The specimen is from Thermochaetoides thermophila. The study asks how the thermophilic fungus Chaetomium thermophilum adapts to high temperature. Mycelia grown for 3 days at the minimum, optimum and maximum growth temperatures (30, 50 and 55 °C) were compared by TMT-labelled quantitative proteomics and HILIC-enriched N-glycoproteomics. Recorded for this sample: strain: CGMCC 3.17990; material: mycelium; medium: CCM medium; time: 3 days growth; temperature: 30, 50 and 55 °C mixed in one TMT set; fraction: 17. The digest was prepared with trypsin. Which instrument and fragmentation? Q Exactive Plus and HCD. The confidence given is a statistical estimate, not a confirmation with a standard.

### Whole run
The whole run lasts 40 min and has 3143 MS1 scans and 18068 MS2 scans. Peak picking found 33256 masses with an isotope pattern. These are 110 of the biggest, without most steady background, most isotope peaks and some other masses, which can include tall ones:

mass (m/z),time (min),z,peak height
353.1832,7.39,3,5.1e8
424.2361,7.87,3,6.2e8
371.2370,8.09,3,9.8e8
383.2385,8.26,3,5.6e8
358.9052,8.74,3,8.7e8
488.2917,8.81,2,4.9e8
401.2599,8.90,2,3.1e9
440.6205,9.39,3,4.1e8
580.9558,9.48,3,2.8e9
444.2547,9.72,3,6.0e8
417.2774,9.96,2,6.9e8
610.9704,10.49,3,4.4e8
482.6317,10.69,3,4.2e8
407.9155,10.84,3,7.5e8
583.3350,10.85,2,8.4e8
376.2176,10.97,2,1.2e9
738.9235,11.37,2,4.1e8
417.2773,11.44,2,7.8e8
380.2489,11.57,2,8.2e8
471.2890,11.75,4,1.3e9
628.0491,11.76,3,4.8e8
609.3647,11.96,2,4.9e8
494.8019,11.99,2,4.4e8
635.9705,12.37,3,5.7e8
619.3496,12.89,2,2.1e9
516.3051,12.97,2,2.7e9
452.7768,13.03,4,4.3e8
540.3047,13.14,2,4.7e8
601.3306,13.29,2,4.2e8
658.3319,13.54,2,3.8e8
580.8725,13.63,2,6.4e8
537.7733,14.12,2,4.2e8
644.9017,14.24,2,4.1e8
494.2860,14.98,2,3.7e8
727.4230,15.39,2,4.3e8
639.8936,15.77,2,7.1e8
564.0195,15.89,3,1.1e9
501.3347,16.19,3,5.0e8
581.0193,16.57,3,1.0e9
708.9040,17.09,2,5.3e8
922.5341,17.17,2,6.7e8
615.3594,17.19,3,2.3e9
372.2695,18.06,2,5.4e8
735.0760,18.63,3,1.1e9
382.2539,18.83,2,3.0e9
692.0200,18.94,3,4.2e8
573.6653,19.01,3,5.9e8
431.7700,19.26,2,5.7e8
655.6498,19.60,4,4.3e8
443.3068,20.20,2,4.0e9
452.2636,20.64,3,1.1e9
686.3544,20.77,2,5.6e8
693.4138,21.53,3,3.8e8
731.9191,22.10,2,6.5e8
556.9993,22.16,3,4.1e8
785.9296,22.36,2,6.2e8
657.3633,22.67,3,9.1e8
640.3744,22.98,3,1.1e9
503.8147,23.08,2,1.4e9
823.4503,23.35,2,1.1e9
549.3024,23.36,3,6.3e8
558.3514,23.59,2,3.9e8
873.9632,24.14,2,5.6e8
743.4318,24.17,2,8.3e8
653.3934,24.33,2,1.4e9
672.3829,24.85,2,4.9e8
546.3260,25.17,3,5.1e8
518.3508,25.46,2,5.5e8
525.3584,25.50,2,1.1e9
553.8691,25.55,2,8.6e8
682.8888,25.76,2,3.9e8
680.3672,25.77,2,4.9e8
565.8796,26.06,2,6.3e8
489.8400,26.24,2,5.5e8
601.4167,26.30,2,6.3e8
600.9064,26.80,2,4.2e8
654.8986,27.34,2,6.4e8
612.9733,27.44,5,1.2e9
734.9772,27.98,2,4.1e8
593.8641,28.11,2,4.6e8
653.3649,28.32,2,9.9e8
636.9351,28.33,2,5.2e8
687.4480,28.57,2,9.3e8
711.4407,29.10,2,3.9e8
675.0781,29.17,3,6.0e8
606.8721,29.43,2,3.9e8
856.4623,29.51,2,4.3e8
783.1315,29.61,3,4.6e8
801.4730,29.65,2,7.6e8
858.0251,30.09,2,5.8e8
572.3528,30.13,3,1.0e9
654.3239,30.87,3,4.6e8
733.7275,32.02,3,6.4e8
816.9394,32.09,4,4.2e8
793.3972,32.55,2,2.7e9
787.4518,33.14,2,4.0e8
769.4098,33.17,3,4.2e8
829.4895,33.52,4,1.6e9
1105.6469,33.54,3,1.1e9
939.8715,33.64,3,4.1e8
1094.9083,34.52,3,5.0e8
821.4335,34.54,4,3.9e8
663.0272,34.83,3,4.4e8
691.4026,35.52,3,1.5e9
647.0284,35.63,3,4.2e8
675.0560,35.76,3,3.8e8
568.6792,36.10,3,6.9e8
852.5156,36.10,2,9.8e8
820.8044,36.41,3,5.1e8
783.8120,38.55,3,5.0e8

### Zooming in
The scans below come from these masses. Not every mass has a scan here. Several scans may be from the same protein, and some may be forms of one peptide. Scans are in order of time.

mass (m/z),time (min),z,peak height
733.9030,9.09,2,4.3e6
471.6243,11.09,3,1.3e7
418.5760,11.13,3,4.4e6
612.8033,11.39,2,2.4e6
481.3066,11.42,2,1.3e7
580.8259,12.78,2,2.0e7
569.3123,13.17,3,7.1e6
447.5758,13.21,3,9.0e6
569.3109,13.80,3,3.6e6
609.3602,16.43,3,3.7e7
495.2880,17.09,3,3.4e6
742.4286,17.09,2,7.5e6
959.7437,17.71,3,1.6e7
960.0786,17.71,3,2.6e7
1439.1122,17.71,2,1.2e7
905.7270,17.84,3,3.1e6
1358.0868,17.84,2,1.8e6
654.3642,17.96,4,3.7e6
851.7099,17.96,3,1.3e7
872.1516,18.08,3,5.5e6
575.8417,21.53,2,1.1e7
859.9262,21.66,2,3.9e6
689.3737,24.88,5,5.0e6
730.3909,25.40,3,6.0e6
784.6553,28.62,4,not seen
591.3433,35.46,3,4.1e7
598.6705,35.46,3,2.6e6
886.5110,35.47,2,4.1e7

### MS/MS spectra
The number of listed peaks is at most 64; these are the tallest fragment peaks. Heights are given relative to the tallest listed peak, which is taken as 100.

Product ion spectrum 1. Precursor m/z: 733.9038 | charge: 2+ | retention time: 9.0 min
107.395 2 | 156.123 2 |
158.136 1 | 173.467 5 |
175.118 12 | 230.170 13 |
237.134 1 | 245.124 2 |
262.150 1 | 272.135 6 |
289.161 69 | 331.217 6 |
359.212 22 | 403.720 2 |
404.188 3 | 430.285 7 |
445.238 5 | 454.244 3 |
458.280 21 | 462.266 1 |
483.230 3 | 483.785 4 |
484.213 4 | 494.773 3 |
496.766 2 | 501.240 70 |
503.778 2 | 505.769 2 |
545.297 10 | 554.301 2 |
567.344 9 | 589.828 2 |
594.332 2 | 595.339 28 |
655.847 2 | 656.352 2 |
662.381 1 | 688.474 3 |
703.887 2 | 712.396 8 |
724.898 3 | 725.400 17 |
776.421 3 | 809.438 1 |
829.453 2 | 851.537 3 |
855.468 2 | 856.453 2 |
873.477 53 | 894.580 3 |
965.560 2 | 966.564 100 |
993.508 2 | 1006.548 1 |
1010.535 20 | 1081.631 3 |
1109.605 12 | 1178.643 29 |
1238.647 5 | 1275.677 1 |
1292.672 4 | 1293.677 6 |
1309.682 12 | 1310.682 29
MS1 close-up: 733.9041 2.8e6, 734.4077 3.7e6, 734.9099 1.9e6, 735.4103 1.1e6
Fragment ions: 175.12 [y1], 230.17 [tag ion], 272.14 [y2-NH3], 289.16 [y2], 331.22 [b1], 404.19 [y3], 483.23 [y4-H2O], 483.79 [b4++], 484.21 [y4-NH3], 501.24 [y4], 589.83 [b6++], 688.47 [b2], 724.90 [precursor-H2O++], 851.54 [b3], 966.56 [b4], 1178.64 [b6]
Best match: [TMT6plex]-TK[TMT6plex]YDPN[Deamidated]NR (0.99)
Source protein: Putative FAD binding protein (CTHT_0046740, G0S9Q6, Chaetomium thermophilum)

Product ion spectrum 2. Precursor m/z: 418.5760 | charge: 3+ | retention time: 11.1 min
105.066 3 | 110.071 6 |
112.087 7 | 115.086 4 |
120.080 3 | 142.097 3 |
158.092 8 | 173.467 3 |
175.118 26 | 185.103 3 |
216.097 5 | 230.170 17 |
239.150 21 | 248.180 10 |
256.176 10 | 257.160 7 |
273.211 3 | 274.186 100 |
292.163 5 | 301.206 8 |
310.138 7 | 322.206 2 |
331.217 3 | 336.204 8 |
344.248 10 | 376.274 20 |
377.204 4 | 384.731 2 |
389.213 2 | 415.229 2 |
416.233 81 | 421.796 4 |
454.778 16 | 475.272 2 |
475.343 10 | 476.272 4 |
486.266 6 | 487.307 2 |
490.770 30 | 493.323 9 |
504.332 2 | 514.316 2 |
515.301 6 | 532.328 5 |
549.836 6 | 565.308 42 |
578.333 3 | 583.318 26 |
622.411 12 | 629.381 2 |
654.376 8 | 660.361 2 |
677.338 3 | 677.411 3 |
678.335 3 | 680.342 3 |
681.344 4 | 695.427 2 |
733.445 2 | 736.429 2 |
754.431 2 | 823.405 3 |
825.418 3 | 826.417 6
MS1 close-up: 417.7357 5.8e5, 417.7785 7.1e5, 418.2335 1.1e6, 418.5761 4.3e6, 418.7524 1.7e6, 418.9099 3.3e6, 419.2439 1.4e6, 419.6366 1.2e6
Fragment ions: 112.09 [immonium R-NH3], 158.09 [y1-NH3], 175.12 [y1], 230.17 [tag ion], 256.18 [y2-H2O], 257.16 [y2-NH3], 273.21 [a1], 274.19 [y2], 292.16 [y5++], 301.21 [b1], 310.14 [internal-PPD], 336.20 [b4++], 384.73 [b5++], 389.21 [y3], 416.23 [b2], 486.27 [y4], 487.31 [a3], 490.77 [b7++], 515.30 [b3], 565.31 [y5-H2O], 583.32 [y5], 654.38 [b4-NH3]
Best match: [TMT6plex]-ADVRPPDVR (0.99)
Source protein: Derlin (CTHT_0023900, G0S531, Chaetomium thermophilum)

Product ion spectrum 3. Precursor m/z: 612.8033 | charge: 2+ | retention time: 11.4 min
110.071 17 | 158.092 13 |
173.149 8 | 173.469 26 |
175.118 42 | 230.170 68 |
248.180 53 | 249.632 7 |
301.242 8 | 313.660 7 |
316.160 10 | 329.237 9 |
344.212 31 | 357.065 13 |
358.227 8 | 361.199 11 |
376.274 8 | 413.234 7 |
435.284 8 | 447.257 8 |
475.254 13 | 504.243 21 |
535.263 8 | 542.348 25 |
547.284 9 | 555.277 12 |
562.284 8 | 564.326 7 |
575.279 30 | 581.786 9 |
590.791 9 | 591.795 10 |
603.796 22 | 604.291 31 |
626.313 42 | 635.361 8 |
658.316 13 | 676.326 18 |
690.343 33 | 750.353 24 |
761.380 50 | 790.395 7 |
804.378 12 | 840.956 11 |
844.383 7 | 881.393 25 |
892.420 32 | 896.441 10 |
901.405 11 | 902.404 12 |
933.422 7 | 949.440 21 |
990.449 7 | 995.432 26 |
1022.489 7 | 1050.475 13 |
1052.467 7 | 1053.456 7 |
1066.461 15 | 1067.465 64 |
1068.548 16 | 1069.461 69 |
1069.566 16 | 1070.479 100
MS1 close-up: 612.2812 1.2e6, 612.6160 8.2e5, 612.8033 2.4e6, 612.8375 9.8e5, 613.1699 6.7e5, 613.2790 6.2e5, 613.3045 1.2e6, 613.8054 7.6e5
Fragment ions: 158.09 [y1-NH3], 175.12 [y1], 230.17 [tag ion], 316.16 [y3-NH3], 344.21 [b1], 447.26 [a2], 475.25 [b2], 535.26 [y5], 562.28 [b3], 603.80 [precursor-H2O++], 604.29 [precursor-NH3++], 690.34 [b4], 750.35 [y7], 761.38 [b5], 881.39 [y8], 892.42 [b6], 949.44 [b7]
Best match: [TMT6plex]-NMSQAMGTR (0.99)
Source protein: Palmitoyltransferase PFA4 (PFA4, G0SCX0, Chaetomium thermophilum)

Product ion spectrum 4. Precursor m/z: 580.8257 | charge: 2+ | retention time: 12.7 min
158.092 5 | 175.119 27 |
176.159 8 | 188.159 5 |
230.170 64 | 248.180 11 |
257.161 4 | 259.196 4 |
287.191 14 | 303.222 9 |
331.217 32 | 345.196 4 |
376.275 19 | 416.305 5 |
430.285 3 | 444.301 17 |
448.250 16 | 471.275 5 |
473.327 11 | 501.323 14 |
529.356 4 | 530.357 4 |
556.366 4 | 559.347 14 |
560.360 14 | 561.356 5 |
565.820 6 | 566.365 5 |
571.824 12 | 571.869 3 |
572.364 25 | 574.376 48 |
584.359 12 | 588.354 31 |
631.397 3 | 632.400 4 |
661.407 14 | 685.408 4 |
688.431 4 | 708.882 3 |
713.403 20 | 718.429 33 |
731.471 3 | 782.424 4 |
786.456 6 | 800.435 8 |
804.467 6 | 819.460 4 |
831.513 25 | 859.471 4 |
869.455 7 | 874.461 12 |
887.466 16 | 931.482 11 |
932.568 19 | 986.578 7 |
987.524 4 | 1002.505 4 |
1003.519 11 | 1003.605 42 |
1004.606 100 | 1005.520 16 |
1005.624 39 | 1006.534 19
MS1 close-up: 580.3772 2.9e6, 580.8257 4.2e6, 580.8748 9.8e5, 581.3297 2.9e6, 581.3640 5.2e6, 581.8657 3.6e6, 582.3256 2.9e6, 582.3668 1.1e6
Fragment ions: 158.09 [y1-NH3], 175.12 [y1], 230.17 [tag ion], 257.16 [y2-NH3], 259.20 [a1], 287.19 [b1], 448.25 [y4], 471.28 [b3], 556.37 [a4], 571.82 [precursor-H2O++], 584.36 [b4], 685.41 [a5], 713.40 [b5], 782.42 [b6-H2O], 800.44 [b6], 859.47 [a7], 869.46 [b7-H2O], 874.46 [y8], 887.47 [b7]
Best match: [TMT6plex]-GPSLESSVR (0.99)
Source protein: Putative oxysterol-binding protein (CTHT_0014900, G0S1U9, Chaetomium thermophilum)

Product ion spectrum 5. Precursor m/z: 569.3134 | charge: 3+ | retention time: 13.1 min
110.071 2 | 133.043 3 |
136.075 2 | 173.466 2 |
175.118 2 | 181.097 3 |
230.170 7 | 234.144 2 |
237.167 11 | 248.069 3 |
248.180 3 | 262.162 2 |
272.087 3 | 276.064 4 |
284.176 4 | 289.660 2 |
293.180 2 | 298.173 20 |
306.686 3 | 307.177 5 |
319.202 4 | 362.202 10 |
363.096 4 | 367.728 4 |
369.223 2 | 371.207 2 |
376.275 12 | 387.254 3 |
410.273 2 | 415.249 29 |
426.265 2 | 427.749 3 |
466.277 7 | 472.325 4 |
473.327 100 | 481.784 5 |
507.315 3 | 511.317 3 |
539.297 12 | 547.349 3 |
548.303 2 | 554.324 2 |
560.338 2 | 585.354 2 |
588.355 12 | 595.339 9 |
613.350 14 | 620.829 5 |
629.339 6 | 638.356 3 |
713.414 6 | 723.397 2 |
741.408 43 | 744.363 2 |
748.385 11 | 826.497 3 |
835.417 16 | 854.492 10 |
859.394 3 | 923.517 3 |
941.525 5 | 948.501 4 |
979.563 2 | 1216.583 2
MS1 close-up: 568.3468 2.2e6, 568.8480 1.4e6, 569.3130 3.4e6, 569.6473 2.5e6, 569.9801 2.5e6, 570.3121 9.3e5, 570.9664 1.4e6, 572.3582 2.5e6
Fragment ions: 136.08 [immonium Y], 175.12 [y1], 230.17 [tag ion], 262.16 [b3-NH3++], 319.20 [b4++], 367.73 [b5++], 369.22 [y3], 426.27 [b2-NH3], 466.28 [y4], 481.78 [b7++], 539.30 [b8++], 620.83 [b9++], 629.34 [y5], 744.36 [y6], 859.39 [y7]
Best match: [TMT6plex]-RGPPPIDDYPPPR (0.90)
Source protein: Splicing factor srp2-like protein (CTHT_0043780, G0S8X5, Chaetomium thermophilum)

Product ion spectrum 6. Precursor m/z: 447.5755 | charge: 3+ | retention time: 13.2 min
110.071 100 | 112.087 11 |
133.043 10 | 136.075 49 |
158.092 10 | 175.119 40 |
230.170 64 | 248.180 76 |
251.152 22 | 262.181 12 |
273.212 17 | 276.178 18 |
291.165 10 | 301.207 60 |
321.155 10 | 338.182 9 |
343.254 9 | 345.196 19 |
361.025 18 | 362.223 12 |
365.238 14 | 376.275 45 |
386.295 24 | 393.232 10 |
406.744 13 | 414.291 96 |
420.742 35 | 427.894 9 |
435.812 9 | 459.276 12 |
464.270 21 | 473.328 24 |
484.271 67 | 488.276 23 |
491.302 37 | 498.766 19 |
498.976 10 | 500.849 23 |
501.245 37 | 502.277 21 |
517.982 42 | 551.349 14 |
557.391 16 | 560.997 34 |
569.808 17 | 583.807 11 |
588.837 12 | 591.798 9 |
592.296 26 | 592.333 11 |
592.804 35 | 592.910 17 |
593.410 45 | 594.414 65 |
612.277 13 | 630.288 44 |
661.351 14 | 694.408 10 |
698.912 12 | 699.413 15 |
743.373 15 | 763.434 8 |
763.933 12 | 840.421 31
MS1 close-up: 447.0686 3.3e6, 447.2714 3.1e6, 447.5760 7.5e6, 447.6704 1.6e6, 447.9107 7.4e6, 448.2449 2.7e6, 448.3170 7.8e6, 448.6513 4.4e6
Fragment ions: 112.09 [immonium R-NH3], 136.08 [immonium Y], 158.09 [y1-NH3], 175.12 [y1], 230.17 [tag ion], 251.15 [b2++], 291.17 [b3-NH3++], 321.16 [y2-NH3], 338.18 [y2], 345.20 [b1], 420.74 [b5++], 484.27 [b2-NH3], 498.77 [y7++], 501.25 [y3], 502.28 [b6++], 583.81 [b7++], 612.28 [y4-H2O], 630.29 [y4], 694.41 [b4-NH3], 743.37 [y5], 840.42 [y6]
Best match: [TMT6plex]-DRPLEYYR (0.99)
Source protein: Pseudouridine synthase RsuA/RluA-like domain-containing protein (CTHT_0046360, G0S9L9, Chaetomium thermophilum)

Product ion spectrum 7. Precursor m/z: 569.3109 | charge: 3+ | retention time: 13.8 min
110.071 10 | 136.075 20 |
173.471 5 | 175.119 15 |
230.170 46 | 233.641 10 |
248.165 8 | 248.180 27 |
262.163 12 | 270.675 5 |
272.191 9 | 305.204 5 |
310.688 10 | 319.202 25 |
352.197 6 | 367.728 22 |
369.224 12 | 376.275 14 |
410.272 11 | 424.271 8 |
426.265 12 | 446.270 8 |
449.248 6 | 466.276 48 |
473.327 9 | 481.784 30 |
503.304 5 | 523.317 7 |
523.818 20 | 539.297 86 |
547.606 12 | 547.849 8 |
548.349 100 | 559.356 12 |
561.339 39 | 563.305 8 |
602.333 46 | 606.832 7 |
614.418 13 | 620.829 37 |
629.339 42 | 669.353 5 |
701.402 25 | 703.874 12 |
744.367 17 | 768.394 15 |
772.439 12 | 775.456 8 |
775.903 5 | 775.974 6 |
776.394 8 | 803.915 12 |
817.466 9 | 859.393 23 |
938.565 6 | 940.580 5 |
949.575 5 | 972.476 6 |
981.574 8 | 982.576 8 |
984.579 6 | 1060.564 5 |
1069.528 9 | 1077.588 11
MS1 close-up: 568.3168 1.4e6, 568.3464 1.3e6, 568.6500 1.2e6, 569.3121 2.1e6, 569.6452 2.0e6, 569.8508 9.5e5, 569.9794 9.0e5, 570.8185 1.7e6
Same precursor as scan 5. The peaks in common include that scan's b8++, b9++, y1, y3, y4, y5, y6 and y7.
Fragment ions: 136.08 [immonium Y], 175.12 [y1], 230.17 [tag ion], 233.64 [y4++], 262.16 [b3-NH3++], 270.68 [b3++], 310.69 [b4-NH3++], 319.20 [b4++], 352.20 [y3-NH3], 367.73 [b5++], 369.22 [y3], 424.27 [b6++], 426.27 [b2-NH3], 449.25 [y4-NH3], 466.28 [y4], 481.78 [b7++], 523.32 [b3-NH3], 539.30 [b8++], 563.31 [precursor-H2O+++], 620.83 [b9++], 629.34 [y5], 669.35 [b10++], 744.37 [y6], 859.39 [y7], 972.48 [y8], 1060.56 [b8-NH3], 1069.53 [y9], 1077.59 [b8]
Best match: [TMT6plex]-RGPPPIDDYPPPR (0.99)
Source protein: Splicing factor srp2-like protein (CTHT_0043780, G0S8X5, Chaetomium thermophilum)

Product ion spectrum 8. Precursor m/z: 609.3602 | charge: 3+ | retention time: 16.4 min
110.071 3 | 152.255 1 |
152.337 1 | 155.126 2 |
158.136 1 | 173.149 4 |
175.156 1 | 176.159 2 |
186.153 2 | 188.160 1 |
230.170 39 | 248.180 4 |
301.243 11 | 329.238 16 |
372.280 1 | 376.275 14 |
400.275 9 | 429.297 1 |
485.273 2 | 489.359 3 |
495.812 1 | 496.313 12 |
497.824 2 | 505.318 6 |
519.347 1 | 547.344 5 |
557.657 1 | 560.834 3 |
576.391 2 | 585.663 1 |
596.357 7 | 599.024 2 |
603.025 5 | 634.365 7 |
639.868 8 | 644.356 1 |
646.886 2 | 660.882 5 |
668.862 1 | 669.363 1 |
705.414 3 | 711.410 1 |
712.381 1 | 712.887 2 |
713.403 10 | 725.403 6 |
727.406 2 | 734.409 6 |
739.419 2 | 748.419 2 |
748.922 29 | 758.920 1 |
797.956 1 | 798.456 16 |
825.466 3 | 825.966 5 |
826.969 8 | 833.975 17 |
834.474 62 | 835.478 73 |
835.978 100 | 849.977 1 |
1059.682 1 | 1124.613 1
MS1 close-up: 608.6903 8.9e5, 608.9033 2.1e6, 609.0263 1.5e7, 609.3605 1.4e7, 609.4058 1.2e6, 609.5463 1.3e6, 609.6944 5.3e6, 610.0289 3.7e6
Fragment ions: 230.17 [tag ion], 301.24 [a1], 329.24 [b1], 372.28 [a2], 376.28 [y1], 400.28 [b2], 496.31 [y4++], 505.32 [y2], 519.35 [a3], 547.34 [b3], 560.83 [y5++], 596.36 [b7++], 603.03 [precursor-H2O+++], 639.87 [y7++], 660.88 [b8++], 705.41 [b5], 713.40 [y8++], 725.40 [b9++], 748.92 [y9++]
Best match: [TMT6plex]-VAFSAEK[TMT6plex]EEK[TMT6plex] at M+1 (0.99)
Source protein: Putative VAMP-associated protein (CTHT_0063680, G0SEG6, Chaetomium thermophilum)

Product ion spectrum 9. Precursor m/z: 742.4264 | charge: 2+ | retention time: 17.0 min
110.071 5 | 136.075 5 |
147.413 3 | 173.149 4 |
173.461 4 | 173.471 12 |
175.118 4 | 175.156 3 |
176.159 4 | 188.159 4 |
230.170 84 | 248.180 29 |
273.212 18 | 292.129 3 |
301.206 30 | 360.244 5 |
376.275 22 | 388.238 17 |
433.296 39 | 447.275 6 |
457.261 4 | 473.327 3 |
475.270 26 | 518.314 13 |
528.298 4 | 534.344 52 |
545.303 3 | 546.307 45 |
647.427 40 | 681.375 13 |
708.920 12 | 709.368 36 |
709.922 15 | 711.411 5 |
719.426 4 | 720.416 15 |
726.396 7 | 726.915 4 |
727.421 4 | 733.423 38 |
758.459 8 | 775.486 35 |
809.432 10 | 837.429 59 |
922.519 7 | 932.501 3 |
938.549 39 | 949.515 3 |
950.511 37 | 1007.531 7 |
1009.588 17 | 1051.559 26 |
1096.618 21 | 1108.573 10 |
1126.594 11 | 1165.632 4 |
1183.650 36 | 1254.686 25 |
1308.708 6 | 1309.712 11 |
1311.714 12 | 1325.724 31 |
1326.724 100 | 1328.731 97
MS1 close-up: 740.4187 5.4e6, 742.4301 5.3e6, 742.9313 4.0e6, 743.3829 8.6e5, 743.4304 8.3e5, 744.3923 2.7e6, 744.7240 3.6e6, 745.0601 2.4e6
Fragment ions: 136.08 [immonium Y], 230.17 [tag ion], 273.21 [a1], 292.13 [internal-YQ], 301.21 [b1], 360.24 [a2], 376.28 [y1], 388.24 [b2], 433.30 [y2], 447.28 [a3], 457.26 [b3-H2O], 475.27 [b3], 518.31 [a4], 528.30 [b4-H2O], 534.34 [y3], 546.31 [b4], 647.43 [y4], 681.38 [a5], 709.37 [b5], 733.42 [precursor-H2O++], 758.46 [y5-NH3], 775.49 [y5], 809.43 [a6], 837.43 [b6], 922.52 [a7], 932.50 [b7-H2O], 938.55 [y6], 950.51 [b7], 1009.59 [y7], 1051.56 [b8], 1096.62 [y8], 1108.57 [b9], 1165.63 [y9-H2O], 1183.65 [y9]
Best match: [TMT6plex]-ASSAYQLTGK[TMT6plex] (0.99)
Source protein: Putative oxysterol-binding protein (CTHT_0014900, G0S1U9, Chaetomium thermophilum)

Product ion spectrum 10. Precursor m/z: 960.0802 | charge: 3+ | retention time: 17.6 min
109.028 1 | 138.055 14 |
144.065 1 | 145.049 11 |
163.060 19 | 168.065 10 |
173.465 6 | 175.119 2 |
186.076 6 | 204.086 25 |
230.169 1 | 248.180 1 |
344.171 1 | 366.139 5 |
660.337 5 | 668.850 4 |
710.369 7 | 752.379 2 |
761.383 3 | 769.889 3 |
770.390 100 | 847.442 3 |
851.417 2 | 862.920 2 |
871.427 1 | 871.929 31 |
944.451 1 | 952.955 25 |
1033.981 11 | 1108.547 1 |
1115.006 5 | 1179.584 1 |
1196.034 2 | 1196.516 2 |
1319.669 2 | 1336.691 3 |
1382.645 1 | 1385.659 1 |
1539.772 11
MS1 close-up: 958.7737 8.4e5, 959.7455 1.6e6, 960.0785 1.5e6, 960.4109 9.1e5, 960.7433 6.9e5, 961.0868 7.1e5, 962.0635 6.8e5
Fragment ions: nothing assigned
Best match: no reliable match

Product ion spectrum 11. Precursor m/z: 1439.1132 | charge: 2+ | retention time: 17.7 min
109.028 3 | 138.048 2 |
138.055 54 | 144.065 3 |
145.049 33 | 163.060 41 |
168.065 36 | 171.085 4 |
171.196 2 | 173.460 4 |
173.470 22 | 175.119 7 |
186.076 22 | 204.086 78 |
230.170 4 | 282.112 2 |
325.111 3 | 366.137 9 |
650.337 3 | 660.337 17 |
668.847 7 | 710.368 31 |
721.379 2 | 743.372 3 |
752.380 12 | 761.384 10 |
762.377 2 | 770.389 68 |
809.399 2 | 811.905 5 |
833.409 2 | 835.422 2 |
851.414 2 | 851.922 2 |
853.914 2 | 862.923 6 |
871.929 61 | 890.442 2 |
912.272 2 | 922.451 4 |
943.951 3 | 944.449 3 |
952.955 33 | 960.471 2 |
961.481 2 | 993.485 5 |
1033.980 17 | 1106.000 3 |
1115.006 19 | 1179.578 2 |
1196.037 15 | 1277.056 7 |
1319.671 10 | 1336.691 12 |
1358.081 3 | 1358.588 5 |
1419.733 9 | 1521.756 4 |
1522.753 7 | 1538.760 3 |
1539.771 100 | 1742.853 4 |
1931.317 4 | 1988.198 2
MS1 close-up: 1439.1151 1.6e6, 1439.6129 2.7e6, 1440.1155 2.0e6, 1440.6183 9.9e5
Fragment ions: 138.06 [ox HexNAc fragment], 144.07 [ox HexNAc fragment], 168.07 [ox HexNAc-2H2O], 175.12 [y1], 186.08 [ox HexNAc-H2O], 204.09 [ox HexNAc], 230.17 [tag ion], 366.14 [ox HexHexNAc], 650.34 [y5], 668.85 [Y0++], 721.38 [y6], 770.39 [Y1++], 835.42 [y7], 871.93 [Y2++], 922.45 [y8], 952.96 [Y3++], 993.49 [y9], 1033.98 [Y4++], 1115.01 [Y5++], 1336.69 [Y0], 1539.77 [Y1], 1742.85 [Y2]
Best match: [TMT6plex]-N[Glycan:HexNAc2Hex7]ASNAAFAWR (0.90)
Source protein: Putative FAD binding protein (CTHT_0046740, G0S9Q6, Chaetomium thermophilum)

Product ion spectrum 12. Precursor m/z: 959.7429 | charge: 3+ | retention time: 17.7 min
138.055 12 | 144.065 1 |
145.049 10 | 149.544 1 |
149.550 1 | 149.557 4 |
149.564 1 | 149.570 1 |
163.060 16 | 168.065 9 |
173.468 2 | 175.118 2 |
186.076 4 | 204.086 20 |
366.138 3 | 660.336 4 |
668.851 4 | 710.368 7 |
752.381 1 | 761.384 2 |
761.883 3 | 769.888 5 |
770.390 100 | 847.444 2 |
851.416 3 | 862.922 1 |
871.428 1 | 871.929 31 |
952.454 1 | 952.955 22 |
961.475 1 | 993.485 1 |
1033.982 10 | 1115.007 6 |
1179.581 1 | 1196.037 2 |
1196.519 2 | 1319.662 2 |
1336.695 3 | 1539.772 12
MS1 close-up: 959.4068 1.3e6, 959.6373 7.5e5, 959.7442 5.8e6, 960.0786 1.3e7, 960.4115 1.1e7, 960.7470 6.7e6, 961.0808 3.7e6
Fragment ions: 138.06 [ox HexNAc fragment], 144.07 [ox HexNAc fragment], 168.07 [ox HexNAc-2H2O], 175.12 [y1], 186.08 [ox HexNAc-H2O], 204.09 [ox HexNAc], 366.14 [ox HexHexNAc], 668.85 [Y0++], 770.39 [Y1++], 871.93 [Y2++], 952.96 [Y3++], 993.49 [y9], 1033.98 [Y4++], 1115.01 [Y5++], 1336.70 [Y0], 1539.77 [Y1]
Best match: [TMT6plex]-N[Glycan:HexNAc2Hex7]ASNAAFAWR (0.90)
Source protein: Putative FAD binding protein (CTHT_0046740, G0S9Q6, Chaetomium thermophilum)

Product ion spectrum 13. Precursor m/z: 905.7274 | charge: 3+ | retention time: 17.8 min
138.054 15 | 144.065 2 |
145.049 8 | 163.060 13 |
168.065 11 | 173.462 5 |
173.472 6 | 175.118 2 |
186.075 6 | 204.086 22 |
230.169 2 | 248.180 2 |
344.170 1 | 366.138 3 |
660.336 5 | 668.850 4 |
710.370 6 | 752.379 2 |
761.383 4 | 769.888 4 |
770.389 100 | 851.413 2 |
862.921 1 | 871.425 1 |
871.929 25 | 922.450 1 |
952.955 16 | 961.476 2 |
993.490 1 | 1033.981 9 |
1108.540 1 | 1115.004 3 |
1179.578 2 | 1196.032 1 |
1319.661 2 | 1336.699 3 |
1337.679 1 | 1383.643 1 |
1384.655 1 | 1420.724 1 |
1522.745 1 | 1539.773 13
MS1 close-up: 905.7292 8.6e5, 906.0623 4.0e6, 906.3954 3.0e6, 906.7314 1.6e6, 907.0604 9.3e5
Fragment ions: 138.05 [ox HexNAc fragment], 144.07 [ox HexNAc fragment], 168.07 [ox HexNAc-2H2O], 175.12 [y1], 186.08 [ox HexNAc-H2O], 204.09 [ox HexNAc], 230.17 [tag ion], 344.17 [y2-NH3], 366.14 [ox HexHexNAc], 668.85 [Y0++], 770.39 [Y1++], 871.93 [Y2++], 922.45 [y8], 952.96 [Y3++], 993.49 [y9], 1033.98 [Y4++], 1115.00 [Y5++], 1336.70 [Y0], 1539.77 [Y1]
Best match: [TMT6plex]-N[Glycan:HexNAc2Hex6]ASNAAFAWR (0.90)
Source protein: Putative FAD binding protein (CTHT_0046740, G0S9Q6, Chaetomium thermophilum)

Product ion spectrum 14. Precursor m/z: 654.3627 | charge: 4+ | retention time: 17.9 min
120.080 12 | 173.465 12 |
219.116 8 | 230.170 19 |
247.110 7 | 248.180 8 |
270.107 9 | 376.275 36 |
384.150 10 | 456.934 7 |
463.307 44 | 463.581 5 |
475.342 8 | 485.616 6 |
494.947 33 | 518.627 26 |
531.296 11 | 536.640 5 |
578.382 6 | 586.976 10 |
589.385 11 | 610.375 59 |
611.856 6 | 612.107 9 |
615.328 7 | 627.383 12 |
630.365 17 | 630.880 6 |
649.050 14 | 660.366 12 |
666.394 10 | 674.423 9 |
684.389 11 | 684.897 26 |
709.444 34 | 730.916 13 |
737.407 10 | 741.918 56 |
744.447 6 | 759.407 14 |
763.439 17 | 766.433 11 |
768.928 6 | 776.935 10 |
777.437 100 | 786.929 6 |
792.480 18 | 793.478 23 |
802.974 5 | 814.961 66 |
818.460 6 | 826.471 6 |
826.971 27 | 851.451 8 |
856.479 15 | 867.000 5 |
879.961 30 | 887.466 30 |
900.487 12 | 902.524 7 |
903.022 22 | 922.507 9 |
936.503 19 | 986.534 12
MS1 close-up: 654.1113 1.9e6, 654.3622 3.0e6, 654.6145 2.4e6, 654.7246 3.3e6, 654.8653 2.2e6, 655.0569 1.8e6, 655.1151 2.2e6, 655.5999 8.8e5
Fragment ions: 230.17 [tag ion], 531.30 [b3], 630.37 [b4], 630.88 [y10++], 660.37 [y6], 666.39 [y11++], 730.92 [y12++], 759.41 [b5], 766.43 [y13++], 814.96 [y14++], 887.47 [b6], 986.53 [b7]
Best match: [TMT6plex]-TEAVEQVPAEAAATK[TMT6plex]PSTLSR (0.99)
Source protein: Putative oxysterol-binding protein (CTHT_0014900, G0S1U9, Chaetomium thermophilum)

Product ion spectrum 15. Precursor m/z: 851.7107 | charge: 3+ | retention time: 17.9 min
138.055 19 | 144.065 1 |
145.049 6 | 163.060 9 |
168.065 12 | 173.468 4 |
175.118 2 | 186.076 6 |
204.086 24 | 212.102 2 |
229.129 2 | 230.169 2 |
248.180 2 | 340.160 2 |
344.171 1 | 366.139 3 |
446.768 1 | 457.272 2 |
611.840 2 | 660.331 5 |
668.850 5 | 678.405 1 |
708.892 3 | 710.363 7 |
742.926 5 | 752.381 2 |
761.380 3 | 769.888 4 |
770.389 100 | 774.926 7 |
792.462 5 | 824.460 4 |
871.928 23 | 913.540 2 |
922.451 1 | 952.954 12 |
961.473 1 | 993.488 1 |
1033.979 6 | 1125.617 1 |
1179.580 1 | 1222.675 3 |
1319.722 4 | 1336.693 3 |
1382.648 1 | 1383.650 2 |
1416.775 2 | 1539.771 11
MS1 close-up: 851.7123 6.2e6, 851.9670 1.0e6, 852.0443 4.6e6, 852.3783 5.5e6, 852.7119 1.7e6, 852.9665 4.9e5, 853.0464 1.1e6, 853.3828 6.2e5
Fragment ions: 138.06 [ox HexNAc fragment], 144.07 [ox HexNAc fragment], 168.07 [ox HexNAc-2H2O], 175.12 [y1], 186.08 [ox HexNAc-H2O], 204.09 [ox HexNAc], 230.17 [tag ion], 344.17 [y2-NH3], 366.14 [ox HexHexNAc], 668.85 [Y0++], 770.39 [Y1++], 871.93 [Y2++], 922.45 [y8], 952.95 [Y3++], 993.49 [y9], 1033.98 [Y4++], 1336.69 [Y0], 1539.77 [Y1]
Best match: [TMT6plex]-N[Glycan:HexNAc2Hex5]ASNAAFAWR (0.90)
Source protein: Putative FAD binding protein (CTHT_0046740, G0S9Q6, Chaetomium thermophilum)

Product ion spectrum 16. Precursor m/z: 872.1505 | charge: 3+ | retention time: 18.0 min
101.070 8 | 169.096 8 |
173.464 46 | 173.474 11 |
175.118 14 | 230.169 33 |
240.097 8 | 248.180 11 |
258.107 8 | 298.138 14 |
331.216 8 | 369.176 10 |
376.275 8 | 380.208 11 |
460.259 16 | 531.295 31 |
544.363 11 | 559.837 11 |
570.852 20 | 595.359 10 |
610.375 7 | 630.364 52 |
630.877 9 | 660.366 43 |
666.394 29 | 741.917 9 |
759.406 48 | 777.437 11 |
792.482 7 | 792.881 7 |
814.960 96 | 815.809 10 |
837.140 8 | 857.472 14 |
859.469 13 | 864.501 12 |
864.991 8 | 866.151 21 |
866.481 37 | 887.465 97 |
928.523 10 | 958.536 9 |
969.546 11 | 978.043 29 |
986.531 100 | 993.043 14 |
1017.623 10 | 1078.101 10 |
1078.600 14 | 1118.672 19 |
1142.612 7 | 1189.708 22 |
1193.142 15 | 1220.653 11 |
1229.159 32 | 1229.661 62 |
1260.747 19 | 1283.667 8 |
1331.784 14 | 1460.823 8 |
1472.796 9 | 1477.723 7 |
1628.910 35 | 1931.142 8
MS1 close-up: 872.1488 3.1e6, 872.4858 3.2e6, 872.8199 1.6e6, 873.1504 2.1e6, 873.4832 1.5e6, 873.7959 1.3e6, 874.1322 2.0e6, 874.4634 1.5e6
The same neutral mass as scan 14, in a different charge state and at about the same time. The peaks in common include that scan's b4, b5, b6, b7, y6, y10++, y11++ and y14++.
Fragment ions: 101.07 [immonium Q], 169.10 [internal-PA], 175.12 [y1], 230.17 [tag ion], 240.10 [internal-EQ-H2O], 258.11 [internal-EQ], 298.14 [internal-PAE], 331.22 [b1], 369.18 [internal-PAEA], 460.26 [b2], 531.30 [b3], 559.84 [y8++], 595.36 [y9++], 630.36 [b4], 630.88 [y10++], 660.37 [y6], 666.39 [y11++], 759.41 [b5], 814.96 [y14++], 859.47 [a6], 864.50 [y15++], 866.15 [precursor-H2O+++], 866.48 [precursor-NH3+++], 887.47 [b6], 928.52 [y16++], 958.54 [a7], 978.04 [b15++], 986.53 [b7], 993.04 [y17++], 1017.62 [y7], 1078.10 [y19++], 1078.60 [y19++ iso1], 1118.67 [y8], 1142.61 [y20++], 1189.71 [y9], 1260.75 [y10], 1283.67 [b10], 1331.78 [y11], 1460.82 [y12], 1628.91 [y14]
Best match: [TMT6plex]-TEAVEQVPAEAAATK[TMT6plex]PSTLSR (0.99)
Source protein: Putative oxysterol-binding protein (CTHT_0014900, G0S1U9, Chaetomium thermophilum)

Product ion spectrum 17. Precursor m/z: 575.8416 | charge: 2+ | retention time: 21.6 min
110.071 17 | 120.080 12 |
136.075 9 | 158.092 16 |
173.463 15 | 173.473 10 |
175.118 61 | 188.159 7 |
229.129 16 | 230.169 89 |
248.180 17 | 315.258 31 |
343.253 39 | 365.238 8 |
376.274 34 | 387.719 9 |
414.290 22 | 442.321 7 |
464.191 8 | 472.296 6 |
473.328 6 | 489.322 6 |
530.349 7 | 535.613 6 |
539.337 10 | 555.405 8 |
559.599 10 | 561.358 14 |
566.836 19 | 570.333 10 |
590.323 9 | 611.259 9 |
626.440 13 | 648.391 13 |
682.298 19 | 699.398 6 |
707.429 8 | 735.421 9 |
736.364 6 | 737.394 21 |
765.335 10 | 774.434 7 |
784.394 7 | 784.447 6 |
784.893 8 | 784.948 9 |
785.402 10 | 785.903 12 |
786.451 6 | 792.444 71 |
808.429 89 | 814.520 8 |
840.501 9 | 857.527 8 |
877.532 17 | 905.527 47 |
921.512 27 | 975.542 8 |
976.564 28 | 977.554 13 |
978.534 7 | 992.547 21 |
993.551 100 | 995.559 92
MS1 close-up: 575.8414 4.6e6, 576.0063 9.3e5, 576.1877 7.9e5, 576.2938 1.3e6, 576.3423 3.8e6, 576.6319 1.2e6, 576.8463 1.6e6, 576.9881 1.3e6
Fragment ions: 120.08 [immonium F], 158.09 [y1-NH3], 175.12 [y1], 229.13 [y2-NH3], 230.17 [tag ion], 315.26 [a1], 343.25 [b1], 414.29 [b2], 561.36 [b3], 566.84 [precursor-H2O++], 590.32 [y6], 648.39 [b4], 707.43 [a5], 735.42 [b5], 737.39 [y7], 774.43 [b6-H2O], 792.44 [b6], 808.43 [y8], 877.53 [a7], 905.53 [b7], 976.56 [b8]
Best match: [TMT6plex]-IAFSSGLAR (0.99)
Source protein: DUF155 domain-containing protein (CTHT_0016290, G0S280, Chaetomium thermophilum)

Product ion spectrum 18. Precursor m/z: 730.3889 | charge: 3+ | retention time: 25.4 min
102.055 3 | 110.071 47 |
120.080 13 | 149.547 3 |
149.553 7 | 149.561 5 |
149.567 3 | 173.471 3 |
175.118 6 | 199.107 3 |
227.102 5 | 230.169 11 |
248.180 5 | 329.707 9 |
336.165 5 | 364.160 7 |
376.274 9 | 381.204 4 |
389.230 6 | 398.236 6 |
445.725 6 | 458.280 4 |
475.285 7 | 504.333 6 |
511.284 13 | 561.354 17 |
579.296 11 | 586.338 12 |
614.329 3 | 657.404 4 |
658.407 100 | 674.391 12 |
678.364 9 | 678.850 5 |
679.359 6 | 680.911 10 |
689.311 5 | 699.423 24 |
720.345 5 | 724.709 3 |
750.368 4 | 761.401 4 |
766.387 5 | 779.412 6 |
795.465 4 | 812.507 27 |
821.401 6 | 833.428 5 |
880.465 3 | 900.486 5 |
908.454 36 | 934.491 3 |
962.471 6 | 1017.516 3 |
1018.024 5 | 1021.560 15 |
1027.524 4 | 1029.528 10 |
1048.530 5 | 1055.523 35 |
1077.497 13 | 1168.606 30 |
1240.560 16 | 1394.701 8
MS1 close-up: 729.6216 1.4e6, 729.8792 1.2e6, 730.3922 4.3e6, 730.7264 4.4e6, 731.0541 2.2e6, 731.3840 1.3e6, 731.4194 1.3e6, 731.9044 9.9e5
Fragment ions: 102.06 [immonium E], 110.07 [immonium H], 120.08 [immonium F], 199.11 [internal-PE-CO], 227.10 [internal-PE], 230.17 [tag ion], 329.71 [y5++], 364.16 [internal-PEH], 376.27 [y1], 398.24 [y6++], 504.33 [y3], 511.28 [y8++], 561.35 [y4], 579.30 [b3], 658.41 [y5], 678.36 [b4], 724.71 [precursor-NH3+++], 761.40 [b5-H2O], 766.39 [b11++], 779.41 [b5], 795.47 [y6], 880.47 [a6], 908.45 [b6], 1021.56 [y8], 1027.52 [a7], 1055.52 [b7], 1168.61 [b8], 1394.70 [b10]
Best match: [TMT6plex]-AYDVTEFLPEHPGGAK[TMT6plex] (0.99)
Source protein: L-lactate dehydrogenase (cytochrome) (CTHT_0032370, G0S561, Chaetomium thermophilum)
Another precursor seems to contribute: [TMT6plex]-EVGALLHYDEIQC[Carbamidomethyl]GLSR [z=3] - 175.12 [y1], 458.28 [b2], 586.34 [b4], 699.42 [b5], 720.35 [y6], 812.51 [b6], 833.43 [y7], 962.47 [y8], 1077.50 [y9], 1240.56 [y10]

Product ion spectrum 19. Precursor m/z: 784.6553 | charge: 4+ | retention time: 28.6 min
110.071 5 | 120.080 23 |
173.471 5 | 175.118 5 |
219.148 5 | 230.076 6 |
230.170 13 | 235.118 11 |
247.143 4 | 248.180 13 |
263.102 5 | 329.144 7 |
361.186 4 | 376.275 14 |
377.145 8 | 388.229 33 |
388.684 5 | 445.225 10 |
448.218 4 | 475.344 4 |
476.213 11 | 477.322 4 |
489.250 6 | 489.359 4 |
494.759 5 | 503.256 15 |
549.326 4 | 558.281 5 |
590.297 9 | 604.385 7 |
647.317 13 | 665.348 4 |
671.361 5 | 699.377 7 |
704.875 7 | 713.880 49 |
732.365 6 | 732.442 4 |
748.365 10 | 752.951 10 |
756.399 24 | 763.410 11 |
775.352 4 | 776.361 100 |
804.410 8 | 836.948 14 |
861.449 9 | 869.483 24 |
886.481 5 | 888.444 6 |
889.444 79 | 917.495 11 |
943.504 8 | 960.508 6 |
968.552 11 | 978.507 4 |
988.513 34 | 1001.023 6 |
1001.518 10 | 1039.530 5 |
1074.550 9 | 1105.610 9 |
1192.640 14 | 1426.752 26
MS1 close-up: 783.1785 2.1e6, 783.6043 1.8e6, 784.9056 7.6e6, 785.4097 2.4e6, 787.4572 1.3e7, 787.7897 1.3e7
Fragment ions: nothing assigned
Best match: no confident match

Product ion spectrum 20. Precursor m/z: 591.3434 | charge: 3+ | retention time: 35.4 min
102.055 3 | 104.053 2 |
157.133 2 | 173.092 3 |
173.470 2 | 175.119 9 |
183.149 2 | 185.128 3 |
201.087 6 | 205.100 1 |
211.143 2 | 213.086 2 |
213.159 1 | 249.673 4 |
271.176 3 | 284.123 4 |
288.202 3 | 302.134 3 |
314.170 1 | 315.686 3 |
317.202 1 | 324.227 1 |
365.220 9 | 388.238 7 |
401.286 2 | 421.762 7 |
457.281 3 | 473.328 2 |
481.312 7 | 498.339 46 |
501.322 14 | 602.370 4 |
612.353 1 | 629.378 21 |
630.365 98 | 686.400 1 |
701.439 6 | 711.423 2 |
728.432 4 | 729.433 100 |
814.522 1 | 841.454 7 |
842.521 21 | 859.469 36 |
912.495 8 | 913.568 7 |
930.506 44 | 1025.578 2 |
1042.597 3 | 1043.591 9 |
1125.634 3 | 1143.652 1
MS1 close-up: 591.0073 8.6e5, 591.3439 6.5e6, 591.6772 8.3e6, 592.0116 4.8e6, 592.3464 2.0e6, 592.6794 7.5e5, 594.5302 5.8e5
Fragment ions: 102.06 [immonium E], 104.05 [immonium M], 157.13 [internal-AI-CO], 173.09 [internal-AE-CO], 175.12 [y1], 183.15 [internal-PI-CO], 185.13 [internal-AI], 201.09 [internal-AE], 211.14 [internal-PI], 213.16 [internal-VL], 249.67 [y4++], 271.18 [y2-NH3], 284.12 [internal-AET-H2O], 288.20 [y2], 302.13 [internal-AET], 314.17 [internal-AIE], 317.20 [b1], 324.23 [internal-PIL], 388.24 [b2], 401.29 [y3], 473.33 [a3], 481.31 [y4-NH3], 498.34 [y4], 501.32 [b3], 602.37 [a4], 612.35 [b4-H2O], 629.38 [y5], 630.37 [b4], 701.44 [a5], 711.42 [b5-H2O], 729.43 [b5], 814.52 [a6], 841.45 [y7-H2O], 842.52 [b6], 859.47 [y7], 912.50 [y8-H2O], 930.51 [y8], 1025.58 [y9-H2O], 1042.60 [b8], 1043.59 [y9], 1125.63 [b9-H2O], 1143.65 [b9]
Best match: [TMT6plex]-SAIEVLAETMPILR (0.99)
Source protein: L-lactate dehydrogenase (cytochrome) (CTHT_0032370, G0S561, Chaetomium thermophilum)

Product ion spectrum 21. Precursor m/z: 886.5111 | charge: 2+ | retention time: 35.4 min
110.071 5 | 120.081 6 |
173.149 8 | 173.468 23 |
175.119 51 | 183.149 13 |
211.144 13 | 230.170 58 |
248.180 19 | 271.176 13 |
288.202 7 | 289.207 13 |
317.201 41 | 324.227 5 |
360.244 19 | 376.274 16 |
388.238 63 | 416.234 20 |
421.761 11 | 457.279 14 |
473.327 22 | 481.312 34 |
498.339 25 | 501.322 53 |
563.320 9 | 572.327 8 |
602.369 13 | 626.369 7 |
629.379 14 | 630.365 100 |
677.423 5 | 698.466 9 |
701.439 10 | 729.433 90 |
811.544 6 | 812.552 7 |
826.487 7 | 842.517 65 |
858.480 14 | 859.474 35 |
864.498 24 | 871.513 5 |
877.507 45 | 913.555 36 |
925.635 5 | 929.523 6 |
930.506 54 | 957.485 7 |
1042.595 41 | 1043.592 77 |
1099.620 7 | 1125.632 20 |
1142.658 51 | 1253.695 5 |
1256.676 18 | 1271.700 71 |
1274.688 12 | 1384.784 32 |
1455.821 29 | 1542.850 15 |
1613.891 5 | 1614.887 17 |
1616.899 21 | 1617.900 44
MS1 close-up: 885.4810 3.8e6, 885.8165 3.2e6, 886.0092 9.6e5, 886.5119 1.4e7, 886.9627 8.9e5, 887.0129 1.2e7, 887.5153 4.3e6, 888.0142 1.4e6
The same neutral mass as scan 20, in a different charge state and at about the same time. Shared peaks include that scan's b8, y1, y2, y4, y5, y7, y8 and y9.
Fragment ions: 175.12 [y1], 183.15 [internal-PI-CO], 211.14 [internal-PI], 230.17 [tag ion], 271.18 [y2-NH3], 288.20 [y2], 289.21 [a1], 317.20 [b1], 324.23 [internal-PIL], 360.24 [a2], 388.24 [b2], 473.33 [a3], 481.31 [y4-NH3], 498.34 [y4], 501.32 [b3], 563.32 [y10-NH3++], 602.37 [a4], 629.38 [y5], 630.37 [b4], 701.44 [a5], 729.43 [b5], 842.52 [b6], 859.47 [y7], 877.51 [precursor-H2O++], 913.56 [b7], 930.51 [y8], 1042.60 [b8], 1043.59 [y9], 1125.63 [b9-H2O], 1142.66 [y10], 1253.70 [y11-H2O], 1256.68 [b10-H2O], 1271.70 [y11], 1274.69 [b10], 1384.78 [y12], 1455.82 [y13]
Best match: [TMT6plex]-SAIEVLAETMPILR (0.99)
Source protein: L-lactate dehydrogenase (cytochrome) (CTHT_0032370, G0S561, Chaetomium thermophilum)

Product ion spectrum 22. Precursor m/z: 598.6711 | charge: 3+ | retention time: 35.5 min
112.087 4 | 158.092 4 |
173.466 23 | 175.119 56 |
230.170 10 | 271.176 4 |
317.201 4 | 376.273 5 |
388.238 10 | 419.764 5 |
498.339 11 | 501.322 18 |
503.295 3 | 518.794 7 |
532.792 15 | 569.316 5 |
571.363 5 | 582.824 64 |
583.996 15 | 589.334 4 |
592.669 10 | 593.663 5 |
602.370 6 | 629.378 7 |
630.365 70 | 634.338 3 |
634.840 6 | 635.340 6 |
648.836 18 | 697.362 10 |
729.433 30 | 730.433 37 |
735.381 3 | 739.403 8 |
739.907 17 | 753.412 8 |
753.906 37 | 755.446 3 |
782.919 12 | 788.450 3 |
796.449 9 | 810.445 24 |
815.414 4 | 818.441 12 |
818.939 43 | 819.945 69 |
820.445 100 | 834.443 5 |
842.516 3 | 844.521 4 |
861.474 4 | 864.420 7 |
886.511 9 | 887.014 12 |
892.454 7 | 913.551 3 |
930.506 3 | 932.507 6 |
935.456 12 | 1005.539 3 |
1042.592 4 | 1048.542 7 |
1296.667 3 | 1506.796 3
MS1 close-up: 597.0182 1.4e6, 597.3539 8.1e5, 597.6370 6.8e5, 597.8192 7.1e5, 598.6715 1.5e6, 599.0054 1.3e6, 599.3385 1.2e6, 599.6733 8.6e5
Compared with scan 20, the neutral mass is about 21.98 Da heavier. Recurring here: that scan's b2, b3, b4, b5, b6, y1, y4 and y5.
Fragment ions: 112.09 [immonium R-NH3], 158.09 [y1-NH3], 175.12 [y1], 230.17 [tag ion], 271.18 [y2-NH3], 317.20 [b1], 388.24 [b2], 498.34 [y4], 501.32 [b3], 582.82 [y10++], 592.67 [precursor-H2O+++], 602.37 [a4], 629.38 [y5], 630.37 [b4], 729.43 [b5], 730.43 [y6], 739.40 [y13++], 842.52 [b6], 864.42 [y7-NH3], 913.55 [b7], 935.46 [y8-NH3], 1048.54 [y9-NH3], 1296.67 [b10], 1506.80 [b12]
Best match: [TMT6plex]-SAIEVLAETMPILR plus a sodium ion in place of a proton (+21.982 Da), site not determined (0.90)
Source protein: L-lactate dehydrogenase (cytochrome) (CTHT_0032370, G0S561, Chaetomium thermophilum)

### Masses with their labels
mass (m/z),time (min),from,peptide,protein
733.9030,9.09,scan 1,[TMT6plex]-TK[TMT6plex]YDPN[Deamidated]NR,Putative FAD binding protein (G0S9Q6)
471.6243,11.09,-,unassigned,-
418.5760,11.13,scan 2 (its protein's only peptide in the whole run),[TMT6plex]-ADVRPPDVR,Derlin (G0S531) (rests on one peptide)
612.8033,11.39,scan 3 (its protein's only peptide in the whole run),[TMT6plex]-NMSQAMGTR,PFA4 (rests on one peptide)
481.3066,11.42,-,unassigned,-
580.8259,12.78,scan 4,[TMT6plex]-GPSLESSVR,Putative oxysterol-binding protein (G0S1U9)
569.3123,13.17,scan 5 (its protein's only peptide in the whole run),[TMT6plex]-RGPPPIDDYPPPR,Splicing factor srp2-like protein (G0S8X5) (rests on one peptide)
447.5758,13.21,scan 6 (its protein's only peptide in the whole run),[TMT6plex]-DRPLEYYR,Pseudouridine synthase RsuA/RluA-like domain-containing protein (G0S9L9) (rests on one peptide)
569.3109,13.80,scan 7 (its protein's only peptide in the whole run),[TMT6plex]-RGPPPIDDYPPPR,Splicing factor srp2-like protein (G0S8X5) (rests on one peptide)
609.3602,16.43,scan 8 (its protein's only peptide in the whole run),[TMT6plex]-VAFSAEK[TMT6plex]EEK[TMT6plex] at M+1,Putative VAMP-associated protein (G0SEG6) (rests on one peptide)
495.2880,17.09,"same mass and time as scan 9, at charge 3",[TMT6plex]-ASSAYQLTGK[TMT6plex],Putative oxysterol-binding protein (G0S1U9)
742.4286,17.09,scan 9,[TMT6plex]-ASSAYQLTGK[TMT6plex],Putative oxysterol-binding protein (G0S1U9)
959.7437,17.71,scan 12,[TMT6plex]-N[Glycan:HexNAc2Hex7]ASNAAFAWR,Putative FAD binding protein (G0S9Q6)
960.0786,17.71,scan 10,unassigned,-
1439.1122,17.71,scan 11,[TMT6plex]-N[Glycan:HexNAc2Hex7]ASNAAFAWR,Putative FAD binding protein (G0S9Q6)
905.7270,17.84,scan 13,[TMT6plex]-N[Glycan:HexNAc2Hex6]ASNAAFAWR,Putative FAD binding protein (G0S9Q6)
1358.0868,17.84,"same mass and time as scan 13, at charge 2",[TMT6plex]-N[Glycan:HexNAc2Hex6]ASNAAFAWR,Putative FAD binding protein (G0S9Q6)
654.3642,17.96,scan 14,[TMT6plex]-TEAVEQVPAEAAATK[TMT6plex]PSTLSR,Putative oxysterol-binding protein (G0S1U9)
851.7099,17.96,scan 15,[TMT6plex]-N[Glycan:HexNAc2Hex5]ASNAAFAWR,Putative FAD binding protein (G0S9Q6)
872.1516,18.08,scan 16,[TMT6plex]-TEAVEQVPAEAAATK[TMT6plex]PSTLSR,Putative oxysterol-binding protein (G0S1U9)
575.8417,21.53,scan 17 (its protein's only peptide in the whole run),[TMT6plex]-IAFSSGLAR,DUF155 domain-containing protein (G0S280) (rests on one peptide)
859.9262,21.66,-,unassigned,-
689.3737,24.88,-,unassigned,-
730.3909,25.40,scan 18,[TMT6plex]-AYDVTEFLPEHPGGAK[TMT6plex],L-lactate dehydrogenase (cytochrome) (G0S561)
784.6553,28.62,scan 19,unassigned,-
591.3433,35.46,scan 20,[TMT6plex]-SAIEVLAETMPILR,L-lactate dehydrogenase (cytochrome) (G0S561)
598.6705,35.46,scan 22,"[TMT6plex]-SAIEVLAETMPILR and a sodium ion in place of a proton (+21.982 Da), position not fixed by the fragments",L-lactate dehydrogenase (cytochrome) (G0S561)
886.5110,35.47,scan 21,[TMT6plex]-SAIEVLAETMPILR,L-lactate dehydrogenase (cytochrome) (G0S561)

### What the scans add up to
- Scans 1, 11, 12, 13 and 15: 2 peptides of Putative FAD binding protein (CTHT_0046740, G0S9Q6, Chaetomium thermophilum). These scans cover residues 415-424 and 499-506 of its 514 residues.
- Scans 4, 9, 14 and 16: 3 peptides of Putative oxysterol-binding protein (CTHT_0014900, G0S1U9, Chaetomium thermophilum). These scans cover residues 103-111, 742-762 and 1051-1060 of its 1244 residues.
- Scans 18, 20, 21 and 22: 2 peptides of L-lactate dehydrogenase (cytochrome) (CTHT_0032370, G0S561, Chaetomium thermophilum). These scans cover residues 26-41 and 364-377 of its 498 residues.